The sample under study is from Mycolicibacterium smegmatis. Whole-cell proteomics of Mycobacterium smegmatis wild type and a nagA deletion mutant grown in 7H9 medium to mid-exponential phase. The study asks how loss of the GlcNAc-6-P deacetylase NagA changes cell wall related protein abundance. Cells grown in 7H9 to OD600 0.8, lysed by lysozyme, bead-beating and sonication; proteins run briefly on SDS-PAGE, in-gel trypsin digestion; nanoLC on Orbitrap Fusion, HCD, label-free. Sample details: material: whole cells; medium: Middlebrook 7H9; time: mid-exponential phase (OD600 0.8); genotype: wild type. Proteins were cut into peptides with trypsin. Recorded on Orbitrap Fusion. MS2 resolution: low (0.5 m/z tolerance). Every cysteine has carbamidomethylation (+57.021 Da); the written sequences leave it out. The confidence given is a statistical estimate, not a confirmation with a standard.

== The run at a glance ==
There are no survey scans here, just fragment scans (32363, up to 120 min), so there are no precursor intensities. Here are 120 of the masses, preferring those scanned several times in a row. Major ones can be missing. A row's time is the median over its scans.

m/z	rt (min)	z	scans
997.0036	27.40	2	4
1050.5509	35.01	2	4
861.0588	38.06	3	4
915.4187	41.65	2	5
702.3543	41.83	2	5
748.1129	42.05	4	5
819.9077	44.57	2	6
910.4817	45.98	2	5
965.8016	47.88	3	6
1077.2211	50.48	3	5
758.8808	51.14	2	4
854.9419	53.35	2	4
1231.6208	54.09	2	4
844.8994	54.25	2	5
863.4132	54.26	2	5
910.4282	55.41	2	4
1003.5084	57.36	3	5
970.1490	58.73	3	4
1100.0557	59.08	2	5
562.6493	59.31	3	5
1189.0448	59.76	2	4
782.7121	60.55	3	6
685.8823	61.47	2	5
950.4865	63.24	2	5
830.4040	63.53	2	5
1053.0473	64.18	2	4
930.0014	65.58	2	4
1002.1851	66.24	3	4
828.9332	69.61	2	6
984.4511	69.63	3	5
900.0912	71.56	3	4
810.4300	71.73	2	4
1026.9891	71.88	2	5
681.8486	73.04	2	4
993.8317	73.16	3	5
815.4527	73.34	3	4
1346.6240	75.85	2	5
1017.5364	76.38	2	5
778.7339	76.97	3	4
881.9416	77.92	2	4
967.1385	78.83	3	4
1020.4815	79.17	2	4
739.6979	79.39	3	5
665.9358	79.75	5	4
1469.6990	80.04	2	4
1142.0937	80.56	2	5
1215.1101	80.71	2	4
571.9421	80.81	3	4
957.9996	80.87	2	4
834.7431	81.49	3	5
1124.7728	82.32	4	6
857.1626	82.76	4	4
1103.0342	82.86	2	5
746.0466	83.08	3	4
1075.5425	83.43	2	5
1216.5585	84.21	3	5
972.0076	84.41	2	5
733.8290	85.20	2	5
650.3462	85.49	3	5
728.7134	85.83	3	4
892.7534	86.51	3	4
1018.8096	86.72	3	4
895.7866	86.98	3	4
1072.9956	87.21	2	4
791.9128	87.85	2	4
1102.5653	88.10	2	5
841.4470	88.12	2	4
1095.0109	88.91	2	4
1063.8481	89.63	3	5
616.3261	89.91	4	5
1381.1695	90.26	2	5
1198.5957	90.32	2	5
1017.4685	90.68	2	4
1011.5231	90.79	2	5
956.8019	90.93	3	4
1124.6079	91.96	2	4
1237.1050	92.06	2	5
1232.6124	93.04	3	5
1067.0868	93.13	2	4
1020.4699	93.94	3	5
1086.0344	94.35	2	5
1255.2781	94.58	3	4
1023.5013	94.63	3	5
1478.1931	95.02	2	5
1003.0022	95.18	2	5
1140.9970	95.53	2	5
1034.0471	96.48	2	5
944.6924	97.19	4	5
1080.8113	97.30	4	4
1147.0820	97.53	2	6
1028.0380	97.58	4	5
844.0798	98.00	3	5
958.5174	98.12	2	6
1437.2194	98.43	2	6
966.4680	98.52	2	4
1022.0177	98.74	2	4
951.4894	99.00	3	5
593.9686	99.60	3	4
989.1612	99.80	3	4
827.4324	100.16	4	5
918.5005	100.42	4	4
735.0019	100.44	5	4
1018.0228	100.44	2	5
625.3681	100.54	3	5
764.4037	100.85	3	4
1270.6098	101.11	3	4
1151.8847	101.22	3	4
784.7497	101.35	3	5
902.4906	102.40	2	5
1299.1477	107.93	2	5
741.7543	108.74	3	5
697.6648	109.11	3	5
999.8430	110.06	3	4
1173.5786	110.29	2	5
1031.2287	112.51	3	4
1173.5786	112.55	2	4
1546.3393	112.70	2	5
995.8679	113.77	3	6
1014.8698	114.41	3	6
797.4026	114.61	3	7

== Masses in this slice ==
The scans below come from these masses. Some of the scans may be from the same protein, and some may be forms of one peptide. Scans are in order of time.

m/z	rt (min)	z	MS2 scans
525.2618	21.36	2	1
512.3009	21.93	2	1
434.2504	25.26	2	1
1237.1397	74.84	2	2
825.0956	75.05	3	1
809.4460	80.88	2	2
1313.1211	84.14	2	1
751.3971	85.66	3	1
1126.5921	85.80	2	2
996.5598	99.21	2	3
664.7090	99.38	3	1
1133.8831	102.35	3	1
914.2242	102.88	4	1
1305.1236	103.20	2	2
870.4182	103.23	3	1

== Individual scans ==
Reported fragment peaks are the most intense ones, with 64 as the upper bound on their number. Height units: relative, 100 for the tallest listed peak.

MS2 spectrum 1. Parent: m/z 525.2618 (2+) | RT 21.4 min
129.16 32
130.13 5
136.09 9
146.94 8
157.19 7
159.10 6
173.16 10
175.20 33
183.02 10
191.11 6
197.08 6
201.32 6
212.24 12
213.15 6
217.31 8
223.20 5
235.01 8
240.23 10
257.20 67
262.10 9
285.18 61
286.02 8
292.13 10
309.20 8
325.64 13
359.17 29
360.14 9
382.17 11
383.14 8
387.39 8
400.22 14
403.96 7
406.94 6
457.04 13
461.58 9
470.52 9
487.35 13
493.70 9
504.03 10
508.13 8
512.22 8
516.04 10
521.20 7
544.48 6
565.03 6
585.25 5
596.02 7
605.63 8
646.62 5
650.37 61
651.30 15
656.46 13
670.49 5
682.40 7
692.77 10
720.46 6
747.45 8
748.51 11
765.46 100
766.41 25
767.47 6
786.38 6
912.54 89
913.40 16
Possible sequences:
1. HFDYKPSR 0.99
From: Xylose isomerase (xylA, A0R507)
Assignments: 136.09 [Y immonium], 157.19 [y1-H2O], 175.20 [y1], 257.20 [a2], 262.10 [y2], 285.18 [b2], 325.64 [y5^2], 359.17 [y3], 360.14 [y3 isotope], 382.17 [b3-H2O], 400.22 [b3], 457.04 [y7^2], 487.35 [y4], 650.37 [y5], 651.30 [y5 isotope], 747.45 [y6-H2O], 765.46 [y6], 766.41 [y6 isotope], 912.54 [y7], 913.40 [y7 isotope]

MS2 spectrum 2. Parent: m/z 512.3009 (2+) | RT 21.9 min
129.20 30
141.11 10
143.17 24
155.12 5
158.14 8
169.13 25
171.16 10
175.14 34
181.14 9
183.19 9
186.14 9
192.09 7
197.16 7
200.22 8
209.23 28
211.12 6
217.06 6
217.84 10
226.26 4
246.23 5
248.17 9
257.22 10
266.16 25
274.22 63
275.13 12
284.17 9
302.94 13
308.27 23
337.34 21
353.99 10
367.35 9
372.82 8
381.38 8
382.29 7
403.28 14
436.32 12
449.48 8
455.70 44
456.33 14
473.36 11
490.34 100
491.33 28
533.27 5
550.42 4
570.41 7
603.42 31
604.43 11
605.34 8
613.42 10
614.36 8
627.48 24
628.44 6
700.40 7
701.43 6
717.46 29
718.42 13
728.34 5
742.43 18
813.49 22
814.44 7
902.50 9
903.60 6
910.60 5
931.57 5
Possible sequences:
1. LPADGPAVKR 0.99
From: DNA-binding protein HupB (hup, Q9ZHC5)
Assignments: 158.14 [y1-NH3], 175.14 [y1], 183.19 [a2], 211.12 [b2], 436.32 [b5-H2O], 455.70 [y9^2], 473.36 [y4], 533.27 [b6-H2O], 570.41 [y5], 627.48 [y6], 628.44 [y6 isotope], 742.43 [y7], 813.49 [y8], 814.44 [y8 isotope], 910.60 [y9]

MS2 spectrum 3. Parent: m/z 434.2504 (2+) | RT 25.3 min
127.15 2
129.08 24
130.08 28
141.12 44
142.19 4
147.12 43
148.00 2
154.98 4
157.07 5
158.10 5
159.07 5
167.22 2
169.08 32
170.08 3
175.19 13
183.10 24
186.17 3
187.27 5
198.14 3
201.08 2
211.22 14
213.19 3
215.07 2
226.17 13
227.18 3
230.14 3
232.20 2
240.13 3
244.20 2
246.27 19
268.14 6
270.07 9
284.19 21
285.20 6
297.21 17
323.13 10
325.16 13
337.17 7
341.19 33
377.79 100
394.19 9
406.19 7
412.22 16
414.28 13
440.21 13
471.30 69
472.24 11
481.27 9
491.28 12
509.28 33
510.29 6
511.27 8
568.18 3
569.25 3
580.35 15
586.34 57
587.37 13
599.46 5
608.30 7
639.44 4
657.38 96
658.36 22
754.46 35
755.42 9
Relative to scan 2, this peptide measures about 156.10 Da lighter. The peaks in common include that scan's b2. Moved by the same mass: that scan's y5 to 414.28 (y4 here), y6 to 471.30 (y5 here), y7 to 586.34 (y6 here), y8 to 657.38 (y7 here), y9 to 754.46 (y8 here).
Possible sequences:
1. LPADGPAVK 0.99
From: DNA-binding protein HupB (hup, Q9ZHC5)
Assignments: 129.08 [y1-H2O], 130.08 [y1-NH3], 147.12 [y1], 183.10 [a2], 211.22 [b2], 246.27 [y2], 377.79 [y8^2], 414.28 [y4], 471.30 [y5], 472.24 [y5 isotope], 569.25 [y6-NH3], 586.34 [y6], 587.37 [y6 isotope], 639.44 [y7-H2O], 657.38 [y7], 658.36 [y7 isotope], 754.46 [y8], 755.42 [y8 isotope]

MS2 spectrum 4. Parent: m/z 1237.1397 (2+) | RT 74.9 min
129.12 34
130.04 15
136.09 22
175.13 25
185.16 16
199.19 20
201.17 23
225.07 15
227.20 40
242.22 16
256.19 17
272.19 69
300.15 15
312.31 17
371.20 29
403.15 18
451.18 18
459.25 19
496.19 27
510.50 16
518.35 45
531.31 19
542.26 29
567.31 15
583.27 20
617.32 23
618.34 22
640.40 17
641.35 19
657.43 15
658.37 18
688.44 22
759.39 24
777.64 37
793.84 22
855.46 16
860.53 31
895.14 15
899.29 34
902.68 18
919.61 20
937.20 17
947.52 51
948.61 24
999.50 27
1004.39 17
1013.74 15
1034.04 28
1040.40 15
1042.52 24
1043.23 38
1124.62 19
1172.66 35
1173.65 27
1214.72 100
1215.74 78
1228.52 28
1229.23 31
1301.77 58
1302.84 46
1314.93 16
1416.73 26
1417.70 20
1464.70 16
Possible sequences:
1. ILYSTVDQHDSPAVSTAAVFVPR 0.99
From: Secretory lipase (MSMEI_2321, I7G6E2)
Assignments: 136.09 [Y immonium], 175.13 [y1], 199.19 [a2], 227.20 [b2], 272.19 [y2], 371.20 [y3], 459.25 [b4-H2O], 518.35 [y4], 617.32 [y5], 688.44 [y6], 759.39 [y7], 777.64 [y15^2], 860.53 [y8], 899.29 [y17^2], 947.52 [y9], 999.50 [y19^2], 1042.52 [y20^2], 1172.66 [b10], 1173.65 [b10 isotope], 1214.72 [y12], 1215.74 [y12 isotope], 1301.77 [y13], 1302.84 [y13 isotope], 1416.73 [y14], 1417.70 [y14 isotope]

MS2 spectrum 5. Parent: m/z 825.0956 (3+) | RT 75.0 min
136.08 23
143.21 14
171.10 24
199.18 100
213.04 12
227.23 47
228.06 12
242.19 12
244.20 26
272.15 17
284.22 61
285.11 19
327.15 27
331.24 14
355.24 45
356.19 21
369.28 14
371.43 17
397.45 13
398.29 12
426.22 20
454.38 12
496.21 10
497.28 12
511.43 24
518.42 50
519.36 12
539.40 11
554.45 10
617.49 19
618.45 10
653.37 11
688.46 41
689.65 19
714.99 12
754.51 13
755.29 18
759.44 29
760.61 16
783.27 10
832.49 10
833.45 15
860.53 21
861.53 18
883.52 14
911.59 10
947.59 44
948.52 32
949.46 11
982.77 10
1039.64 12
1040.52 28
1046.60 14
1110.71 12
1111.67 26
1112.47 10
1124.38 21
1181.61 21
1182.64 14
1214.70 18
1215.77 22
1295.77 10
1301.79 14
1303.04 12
The same neutral mass as scan 4, in a different charge state and at about the same time. The peaks in common include scan 4's y4, y5, y6, y7, y8, y9, y12 and y13.
Possible sequences:
1. ILYSTVDQHDSPAVSTAAVFVPR 0.99
From: Secretory lipase (MSMEI_2321, I7G6E2)
Assignments: 136.08 [Y immonium], 199.18 [a2], 227.23 [b2], 272.15 [y2], 371.43 [y3], 518.42 [y4], 519.36 [y4 isotope], 617.49 [y5], 688.46 [y6], 689.65 [y6 isotope], 759.44 [y7], 760.61 [y7 isotope], 832.49 [y16-H2O^2], 860.53 [y8], 947.59 [y9], 1039.64 [b9-H2O], 1040.52 [b9-NH3], 1046.60 [y10], 1124.38 [y21^2], 1214.70 [y12], 1301.79 [y13]

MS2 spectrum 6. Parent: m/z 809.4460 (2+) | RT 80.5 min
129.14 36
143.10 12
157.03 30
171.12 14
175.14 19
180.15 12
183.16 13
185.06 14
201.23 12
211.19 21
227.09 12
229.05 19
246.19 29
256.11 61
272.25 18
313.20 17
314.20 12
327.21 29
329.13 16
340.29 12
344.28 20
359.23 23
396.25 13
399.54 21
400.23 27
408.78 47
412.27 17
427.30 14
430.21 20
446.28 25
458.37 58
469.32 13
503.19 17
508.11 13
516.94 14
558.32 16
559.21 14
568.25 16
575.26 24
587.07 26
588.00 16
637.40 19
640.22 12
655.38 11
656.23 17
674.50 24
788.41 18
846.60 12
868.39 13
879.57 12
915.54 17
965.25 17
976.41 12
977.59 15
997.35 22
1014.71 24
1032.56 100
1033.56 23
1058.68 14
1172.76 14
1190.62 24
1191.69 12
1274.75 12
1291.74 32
Possible sequences:
1. GVVATGTPFNVESIVK 0.99
From: Secretory lipase (MSMEI_2321, I7G6E2)
Assignments: 129.14 [a2], 157.03 [b2], 246.19 [y2], 256.11 [b3], 327.21 [b4], 359.23 [y3], 400.23 [a5], 446.28 [y4], 516.94 [y9^2], 558.32 [a7 or y5-NH3], 568.25 [b7-H2O], 575.26 [y5], 655.38 [a8], 674.50 [y6], 788.41 [y7], 1032.56 [y9], 1033.56 [y9 isotope], 1190.62 [y11], 1191.69 [y11 isotope], 1291.74 [y12]

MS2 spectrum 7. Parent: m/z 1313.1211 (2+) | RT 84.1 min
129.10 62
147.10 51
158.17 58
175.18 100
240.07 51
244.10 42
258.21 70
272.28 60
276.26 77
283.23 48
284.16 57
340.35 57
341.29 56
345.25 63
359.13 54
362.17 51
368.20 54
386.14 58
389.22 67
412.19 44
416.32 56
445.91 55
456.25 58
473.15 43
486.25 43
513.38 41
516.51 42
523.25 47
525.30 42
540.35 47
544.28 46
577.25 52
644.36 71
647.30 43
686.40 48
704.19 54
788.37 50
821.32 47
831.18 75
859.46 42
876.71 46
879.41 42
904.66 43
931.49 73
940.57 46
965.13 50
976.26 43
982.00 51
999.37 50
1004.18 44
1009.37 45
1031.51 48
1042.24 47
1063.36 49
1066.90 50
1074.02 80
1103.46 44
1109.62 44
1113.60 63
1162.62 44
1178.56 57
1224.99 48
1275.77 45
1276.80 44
Possible sequences:
1. GVGATENAEGFGTEQM[+15.9949]VADTAALIEK 0.90
From: Hydrolase, alpha/beta fold family protein (MSMEG_1108, A0QRG4)
Assignments: 129.10 [a2 or y1-H2O], 147.10 [y1], 276.26 [y2], 368.20 [b5-H2O], 386.14 [b5], 389.22 [y3], 644.36 [y6], 931.49 [y9]

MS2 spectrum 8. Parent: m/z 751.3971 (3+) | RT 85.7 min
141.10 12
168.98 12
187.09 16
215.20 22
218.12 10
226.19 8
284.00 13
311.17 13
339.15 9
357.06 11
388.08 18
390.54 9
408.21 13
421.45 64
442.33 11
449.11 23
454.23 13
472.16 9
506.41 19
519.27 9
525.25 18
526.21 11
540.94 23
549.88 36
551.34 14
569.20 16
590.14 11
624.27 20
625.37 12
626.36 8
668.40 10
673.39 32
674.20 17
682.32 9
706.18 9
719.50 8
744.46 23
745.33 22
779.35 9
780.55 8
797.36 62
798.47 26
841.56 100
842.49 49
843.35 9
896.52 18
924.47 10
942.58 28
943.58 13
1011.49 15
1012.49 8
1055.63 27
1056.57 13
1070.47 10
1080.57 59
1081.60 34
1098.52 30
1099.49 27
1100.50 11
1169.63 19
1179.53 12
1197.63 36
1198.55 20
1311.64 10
Possible sequences:
1. EARPDIDVDSVLTPAGLDAVAK 0.99
From: Secretory lipase (MSMEI_2321, I7G6E2)
Assignments: 218.12 [y2], 339.15 [b3-H2O], 357.06 [b3], 421.45 [y9^2], 454.23 [b4], 506.41 [b9^2], 549.88 [b10^2], 551.34 [b5-H2O], 569.20 [b5], 673.39 [y7], 674.20 [y7 isotope], 682.32 [b6], 719.50 [y15-H2O^2], 744.46 [y8], 779.35 [b7-H2O], 797.36 [b7], 798.47 [b7 isotope], 841.56 [y9], 896.52 [b8], 942.58 [y10], 943.58 [y10 isotope], 1011.49 [b9], 1012.49 [b9 isotope], 1055.63 [y11], 1056.57 [y11 isotope], 1080.57 [b10-H2O], 1081.60 [b10-H2O isotope], 1098.52 [b10], 1099.49 [b10 isotope], 1197.63 [b11], 1198.55 [b11 isotope]

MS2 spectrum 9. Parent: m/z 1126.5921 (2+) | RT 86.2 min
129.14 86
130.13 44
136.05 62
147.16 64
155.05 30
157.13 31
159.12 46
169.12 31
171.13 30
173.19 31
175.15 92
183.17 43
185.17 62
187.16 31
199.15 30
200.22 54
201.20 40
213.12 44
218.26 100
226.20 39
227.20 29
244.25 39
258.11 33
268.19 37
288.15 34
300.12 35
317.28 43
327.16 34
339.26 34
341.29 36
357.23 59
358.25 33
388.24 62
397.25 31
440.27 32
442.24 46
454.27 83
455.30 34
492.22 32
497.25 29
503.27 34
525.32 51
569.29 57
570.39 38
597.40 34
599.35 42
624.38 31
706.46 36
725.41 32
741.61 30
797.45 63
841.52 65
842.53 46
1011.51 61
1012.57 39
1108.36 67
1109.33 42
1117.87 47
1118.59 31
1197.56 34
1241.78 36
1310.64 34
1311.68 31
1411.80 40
Same neutral mass as scan 8, in a different charge state. Shared peaks include that scan's b3, b4, b5, b7, b9, b11, y2 and y9.
Possible sequences:
1. EARPDIDVDSVLTPAGLDAVAK 0.99
From: Secretory lipase (MSMEI_2321, I7G6E2)
Assignments: 129.14 [y1-H2O], 147.16 [y1], 173.19 [a2], 200.22 [y2-H2O], 218.26 [y2], 317.28 [y3], 339.26 [b3-H2O], 357.23 [b3], 388.24 [y4], 454.27 [b4], 455.30 [b4 isotope], 503.27 [y5], 569.29 [b5], 797.45 [b7], 841.52 [y9], 1011.51 [b9], 1012.57 [b9 isotope], 1117.87 [precursor-H2O^2], 1197.56 [b11], 1241.78 [y13], 1310.64 [b12], 1311.68 [b12 isotope], 1411.80 [b13]

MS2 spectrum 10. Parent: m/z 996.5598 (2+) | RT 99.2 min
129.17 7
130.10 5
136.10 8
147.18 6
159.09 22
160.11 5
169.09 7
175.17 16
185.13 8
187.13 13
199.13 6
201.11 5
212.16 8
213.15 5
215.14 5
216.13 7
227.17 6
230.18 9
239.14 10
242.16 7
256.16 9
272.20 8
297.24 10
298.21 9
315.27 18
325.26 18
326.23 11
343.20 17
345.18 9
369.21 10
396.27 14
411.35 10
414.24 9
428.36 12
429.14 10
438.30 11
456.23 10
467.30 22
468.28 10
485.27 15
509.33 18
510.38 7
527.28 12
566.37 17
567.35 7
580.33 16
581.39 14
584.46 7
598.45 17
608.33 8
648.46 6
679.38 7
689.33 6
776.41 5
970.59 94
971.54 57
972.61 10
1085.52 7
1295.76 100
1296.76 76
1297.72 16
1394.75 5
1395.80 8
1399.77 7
Possible sequences:
1. AGTLIAAVPLDPALSVAGAER 0.99
From: Secretory lipase (MSMEI_2321, I7G6E2)
Assignments: 129.17 [b2], 175.17 [y1], 212.16 [b3-H2O], 230.18 [b3], 315.27 [a4], 325.26 [b4-H2O], 343.20 [b4], 414.24 [y4-H2O], 428.36 [a5], 438.30 [b5-H2O], 456.23 [b5], 485.27 [y5-H2O], 509.33 [b6-H2O], 527.28 [b6], 580.33 [b7-H2O], 584.46 [y6-H2O], 598.45 [b7], 648.46 [y13^2], 679.38 [b8-H2O], 689.33 [y7], 776.41 [b9-H2O], 970.59 [y10], 971.54 [y10 isotope], 1085.52 [y11], 1295.76 [y13], 1296.76 [y13 isotope], 1394.75 [y14]

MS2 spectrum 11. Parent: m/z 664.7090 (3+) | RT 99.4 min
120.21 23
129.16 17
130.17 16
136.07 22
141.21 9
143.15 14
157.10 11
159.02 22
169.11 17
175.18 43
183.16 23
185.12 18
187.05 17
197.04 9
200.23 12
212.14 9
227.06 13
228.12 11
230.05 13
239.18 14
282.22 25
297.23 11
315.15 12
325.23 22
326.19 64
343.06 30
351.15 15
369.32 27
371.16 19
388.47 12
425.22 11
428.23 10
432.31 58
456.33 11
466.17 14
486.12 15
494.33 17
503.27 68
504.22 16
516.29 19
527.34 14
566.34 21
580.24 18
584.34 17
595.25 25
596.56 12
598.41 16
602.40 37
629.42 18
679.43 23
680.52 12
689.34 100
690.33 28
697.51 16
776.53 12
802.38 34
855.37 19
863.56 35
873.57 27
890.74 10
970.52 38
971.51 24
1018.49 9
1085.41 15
The same neutral mass as scan 10, in a different charge state and at about the same time. Shared peaks include that scan's b4, b5, b6, b7, y1, y7, y10 and y11.
Possible sequences:
1. AGTLIAAVPLDPALSVAGAER 0.99
From: Secretory lipase (MSMEI_2321, I7G6E2)
Assignments: 129.16 [b2], 157.10 [y1-H2O], 175.18 [y1], 212.14 [b3-H2O], 230.05 [b3], 325.23 [b4-H2O], 343.06 [b4], 432.31 [y4], 456.33 [b5], 486.12 [y10^2 or y5-NH3], 503.27 [y5], 504.22 [y5 isotope], 527.34 [b6], 584.34 [y6-H2O], 598.41 [b7], 602.40 [y6], 679.43 [b8-H2O], 680.52 [b8-H2O isotope], 689.34 [y7], 690.33 [y7 isotope], 697.51 [b8], 776.53 [b9-H2O], 802.38 [y8], 873.57 [y9], 970.52 [y10], 971.51 [y10 isotope], 1085.41 [y11]

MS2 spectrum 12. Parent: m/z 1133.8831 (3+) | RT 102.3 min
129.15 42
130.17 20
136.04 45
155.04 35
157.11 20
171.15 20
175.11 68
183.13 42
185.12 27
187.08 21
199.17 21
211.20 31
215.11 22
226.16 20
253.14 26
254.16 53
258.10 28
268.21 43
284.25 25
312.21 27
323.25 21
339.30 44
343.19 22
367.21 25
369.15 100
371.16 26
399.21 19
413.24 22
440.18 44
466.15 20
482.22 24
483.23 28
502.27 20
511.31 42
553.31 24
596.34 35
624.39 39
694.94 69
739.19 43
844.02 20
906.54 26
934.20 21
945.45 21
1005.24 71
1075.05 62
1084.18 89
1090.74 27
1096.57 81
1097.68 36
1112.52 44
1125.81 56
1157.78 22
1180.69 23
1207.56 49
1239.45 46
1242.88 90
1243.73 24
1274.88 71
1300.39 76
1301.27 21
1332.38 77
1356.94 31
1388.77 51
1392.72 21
Possible sequences:
1. LPGVDAALDAYM[+15.9949]GTPTSGYDRPIFLGVGMQDR 0.90
From: Secretory lipase (MSMEI_2321, I7G6E2)
Assignments: 136.04 [Y immonium], 157.11 [y1-H2O], 175.11 [y1], 183.13 [a2], 211.20 [b2], 268.21 [b3], 367.21 [b4], 482.22 [b5], 553.31 [b6], 624.39 [b7], 694.94 [y12^2], 1005.24 [y18^2], 1084.18 [y20^2], 1096.57 [y31^3], 1157.78 [y21^2], 1180.69 [b23-H2O^2], 1239.45 [y22^2], 1274.88 [y23^2], 1332.38 [y24^2], 1388.77 [y12]

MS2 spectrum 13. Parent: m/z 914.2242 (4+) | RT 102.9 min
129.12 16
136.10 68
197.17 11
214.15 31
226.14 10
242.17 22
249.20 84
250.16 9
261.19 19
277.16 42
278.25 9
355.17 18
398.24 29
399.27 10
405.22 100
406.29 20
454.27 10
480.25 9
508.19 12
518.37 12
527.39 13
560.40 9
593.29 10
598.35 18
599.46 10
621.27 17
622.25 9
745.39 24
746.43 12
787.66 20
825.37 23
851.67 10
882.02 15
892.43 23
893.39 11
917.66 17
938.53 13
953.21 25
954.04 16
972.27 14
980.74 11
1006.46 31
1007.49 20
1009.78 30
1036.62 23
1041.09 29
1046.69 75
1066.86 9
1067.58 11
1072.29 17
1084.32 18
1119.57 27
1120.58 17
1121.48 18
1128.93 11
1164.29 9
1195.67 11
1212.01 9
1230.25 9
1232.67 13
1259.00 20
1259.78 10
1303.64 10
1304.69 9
Possible sequences:
1. YLQIPDTGHLGFIEKPQEVNAAILNFFAEHGGK 0.99
From: Hydrolase, alpha/beta fold family protein (MSMEG_1108, A0QRG4)
Assignments: 129.12 [y1-H2O], 136.10 [Y immonium], 249.20 [a2], 261.19 [y3], 277.16 [b2], 398.24 [y4], 399.27 [y4 isotope], 405.22 [b3], 406.29 [b3 isotope], 518.37 [b4], 527.39 [y5], 560.40 [y10^2], 745.39 [y7], 746.43 [y7 isotope], 892.43 [y8], 893.39 [y8 isotope], 1006.46 [y9], 1046.69 [y29^3], 1119.57 [y10], 1195.67 [b11], 1230.25 [y22^2], 1232.67 [y11], 1303.64 [y12], 1304.69 [y12 isotope]

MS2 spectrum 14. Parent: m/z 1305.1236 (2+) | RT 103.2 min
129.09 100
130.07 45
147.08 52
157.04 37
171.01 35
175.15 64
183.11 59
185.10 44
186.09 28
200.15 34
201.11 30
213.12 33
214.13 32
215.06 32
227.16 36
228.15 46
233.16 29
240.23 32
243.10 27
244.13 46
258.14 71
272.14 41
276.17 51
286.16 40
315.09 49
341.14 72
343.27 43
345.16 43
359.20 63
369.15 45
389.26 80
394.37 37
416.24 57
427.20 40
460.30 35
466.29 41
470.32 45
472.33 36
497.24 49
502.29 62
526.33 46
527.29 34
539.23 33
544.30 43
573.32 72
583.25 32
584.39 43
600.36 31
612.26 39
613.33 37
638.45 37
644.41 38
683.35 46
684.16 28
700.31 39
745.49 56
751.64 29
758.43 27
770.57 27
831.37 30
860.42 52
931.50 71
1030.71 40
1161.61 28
Relative to scan 7, this peptide measures about 16.00 Da lighter. Shared peaks include that scan's y1, y2, y3, y6 and y9.
Possible sequences:
1. GVGATENAEGFGTEQMVADTAALIEK 0.99
From: Hydrolase, alpha/beta fold family protein (MSMEG_1108, A0QRG4)
Assignments: 129.09 [a2 or y1-H2O], 147.08 [y1], 157.04 [b2], 276.17 [y2], 389.26 [y3], 497.24 [b6-H2O], 502.29 [y4], 573.32 [y5], 612.26 [b7-NH3], 644.41 [y6], 700.31 [b8], 745.49 [y7], 751.64 [y14-H2O^2], 860.42 [y8], 931.50 [y9], 1030.71 [y10], 1161.61 [y11]

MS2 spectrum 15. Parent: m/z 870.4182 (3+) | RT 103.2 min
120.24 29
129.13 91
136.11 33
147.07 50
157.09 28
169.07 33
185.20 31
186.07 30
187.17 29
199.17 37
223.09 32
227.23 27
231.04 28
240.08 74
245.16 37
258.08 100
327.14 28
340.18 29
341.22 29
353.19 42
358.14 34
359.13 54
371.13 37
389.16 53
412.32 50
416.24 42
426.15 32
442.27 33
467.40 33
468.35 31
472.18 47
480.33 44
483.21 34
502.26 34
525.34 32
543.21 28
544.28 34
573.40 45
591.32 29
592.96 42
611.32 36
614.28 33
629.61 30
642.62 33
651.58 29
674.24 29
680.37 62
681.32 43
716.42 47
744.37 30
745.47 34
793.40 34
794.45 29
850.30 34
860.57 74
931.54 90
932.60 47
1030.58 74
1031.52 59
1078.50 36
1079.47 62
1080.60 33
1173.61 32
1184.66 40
The same neutral mass as scan 14, in a different charge state and at about the same time. Recurring here: that scan's y1, y3, y4, y5, y7, y8, y9 and y10.
Possible sequences:
1. GVGATENAEGFGTEQMVADTAALIEK 0.90
From: Hydrolase, alpha/beta fold family protein (MSMEG_1108, A0QRG4)
Assignments: 120.24 [F immonium], 129.13 [a2 or y1-H2O], 147.07 [y1], 157.09 [b2], 389.16 [y3], 502.26 [y4], 573.40 [y5], 611.32 [b7-H2O], 745.47 [y7], 860.57 [y8], 931.54 [y9], 932.60 [y9 isotope], 1030.58 [y10], 1031.52 [y10 isotope]

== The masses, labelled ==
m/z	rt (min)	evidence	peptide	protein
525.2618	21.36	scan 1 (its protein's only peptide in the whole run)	HFDYKPSR	xylA (rests on one peptide)
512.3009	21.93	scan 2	LPADGPAVKR	hup
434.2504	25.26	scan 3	LPADGPAVK	hup
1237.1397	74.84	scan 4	ILYSTVDQHDSPAVSTAAVFVPR	Secretory lipase (I7G6E2)
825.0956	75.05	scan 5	ILYSTVDQHDSPAVSTAAVFVPR	Secretory lipase (I7G6E2)
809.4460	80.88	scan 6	GVVATGTPFNVESIVK	Secretory lipase (I7G6E2)
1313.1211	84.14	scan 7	GVGATENAEGFGTEQM[+15.9949]VADTAALIEK	Hydrolase, alpha/beta fold family protein (A0QRG4)
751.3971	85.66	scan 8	EARPDIDVDSVLTPAGLDAVAK	Secretory lipase (I7G6E2)
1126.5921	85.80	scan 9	EARPDIDVDSVLTPAGLDAVAK	Secretory lipase (I7G6E2)
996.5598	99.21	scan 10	AGTLIAAVPLDPALSVAGAER	Secretory lipase (I7G6E2)
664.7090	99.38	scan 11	AGTLIAAVPLDPALSVAGAER	Secretory lipase (I7G6E2)
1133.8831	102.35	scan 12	LPGVDAALDAYM[+15.9949]GTPTSGYDRPIFLGVGMQDR	Secretory lipase (I7G6E2)
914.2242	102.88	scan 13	YLQIPDTGHLGFIEKPQEVNAAILNFFAEHGGK	Hydrolase, alpha/beta fold family protein (A0QRG4)
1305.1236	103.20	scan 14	GVGATENAEGFGTEQMVADTAALIEK	Hydrolase, alpha/beta fold family protein (A0QRG4)
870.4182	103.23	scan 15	GVGATENAEGFGTEQMVADTAALIEK	Hydrolase, alpha/beta fold family protein (A0QRG4)

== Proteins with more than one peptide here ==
- Scans 2 and 3: 2 peptides of DNA-binding protein HupB (hup, Q9ZHC5). These scans cover residues 95-104 of its 208 residues.
- Scans 4, 5, 6, 8, 9, 10, 11 and 12: 5 peptides of Secretory lipase (MSMEI_2321, I7G6E2). These scans cover residues 48-68, 72-94, 219-234, 263-284 and 313-344 of its 397 residues.
- Scans 7, 13, 14 and 15: 2 peptides of Hydrolase, alpha/beta fold family protein (MSMEG_1108, A0QRG4). These scans cover residues 69-94 and 250-282 of its 292 residues.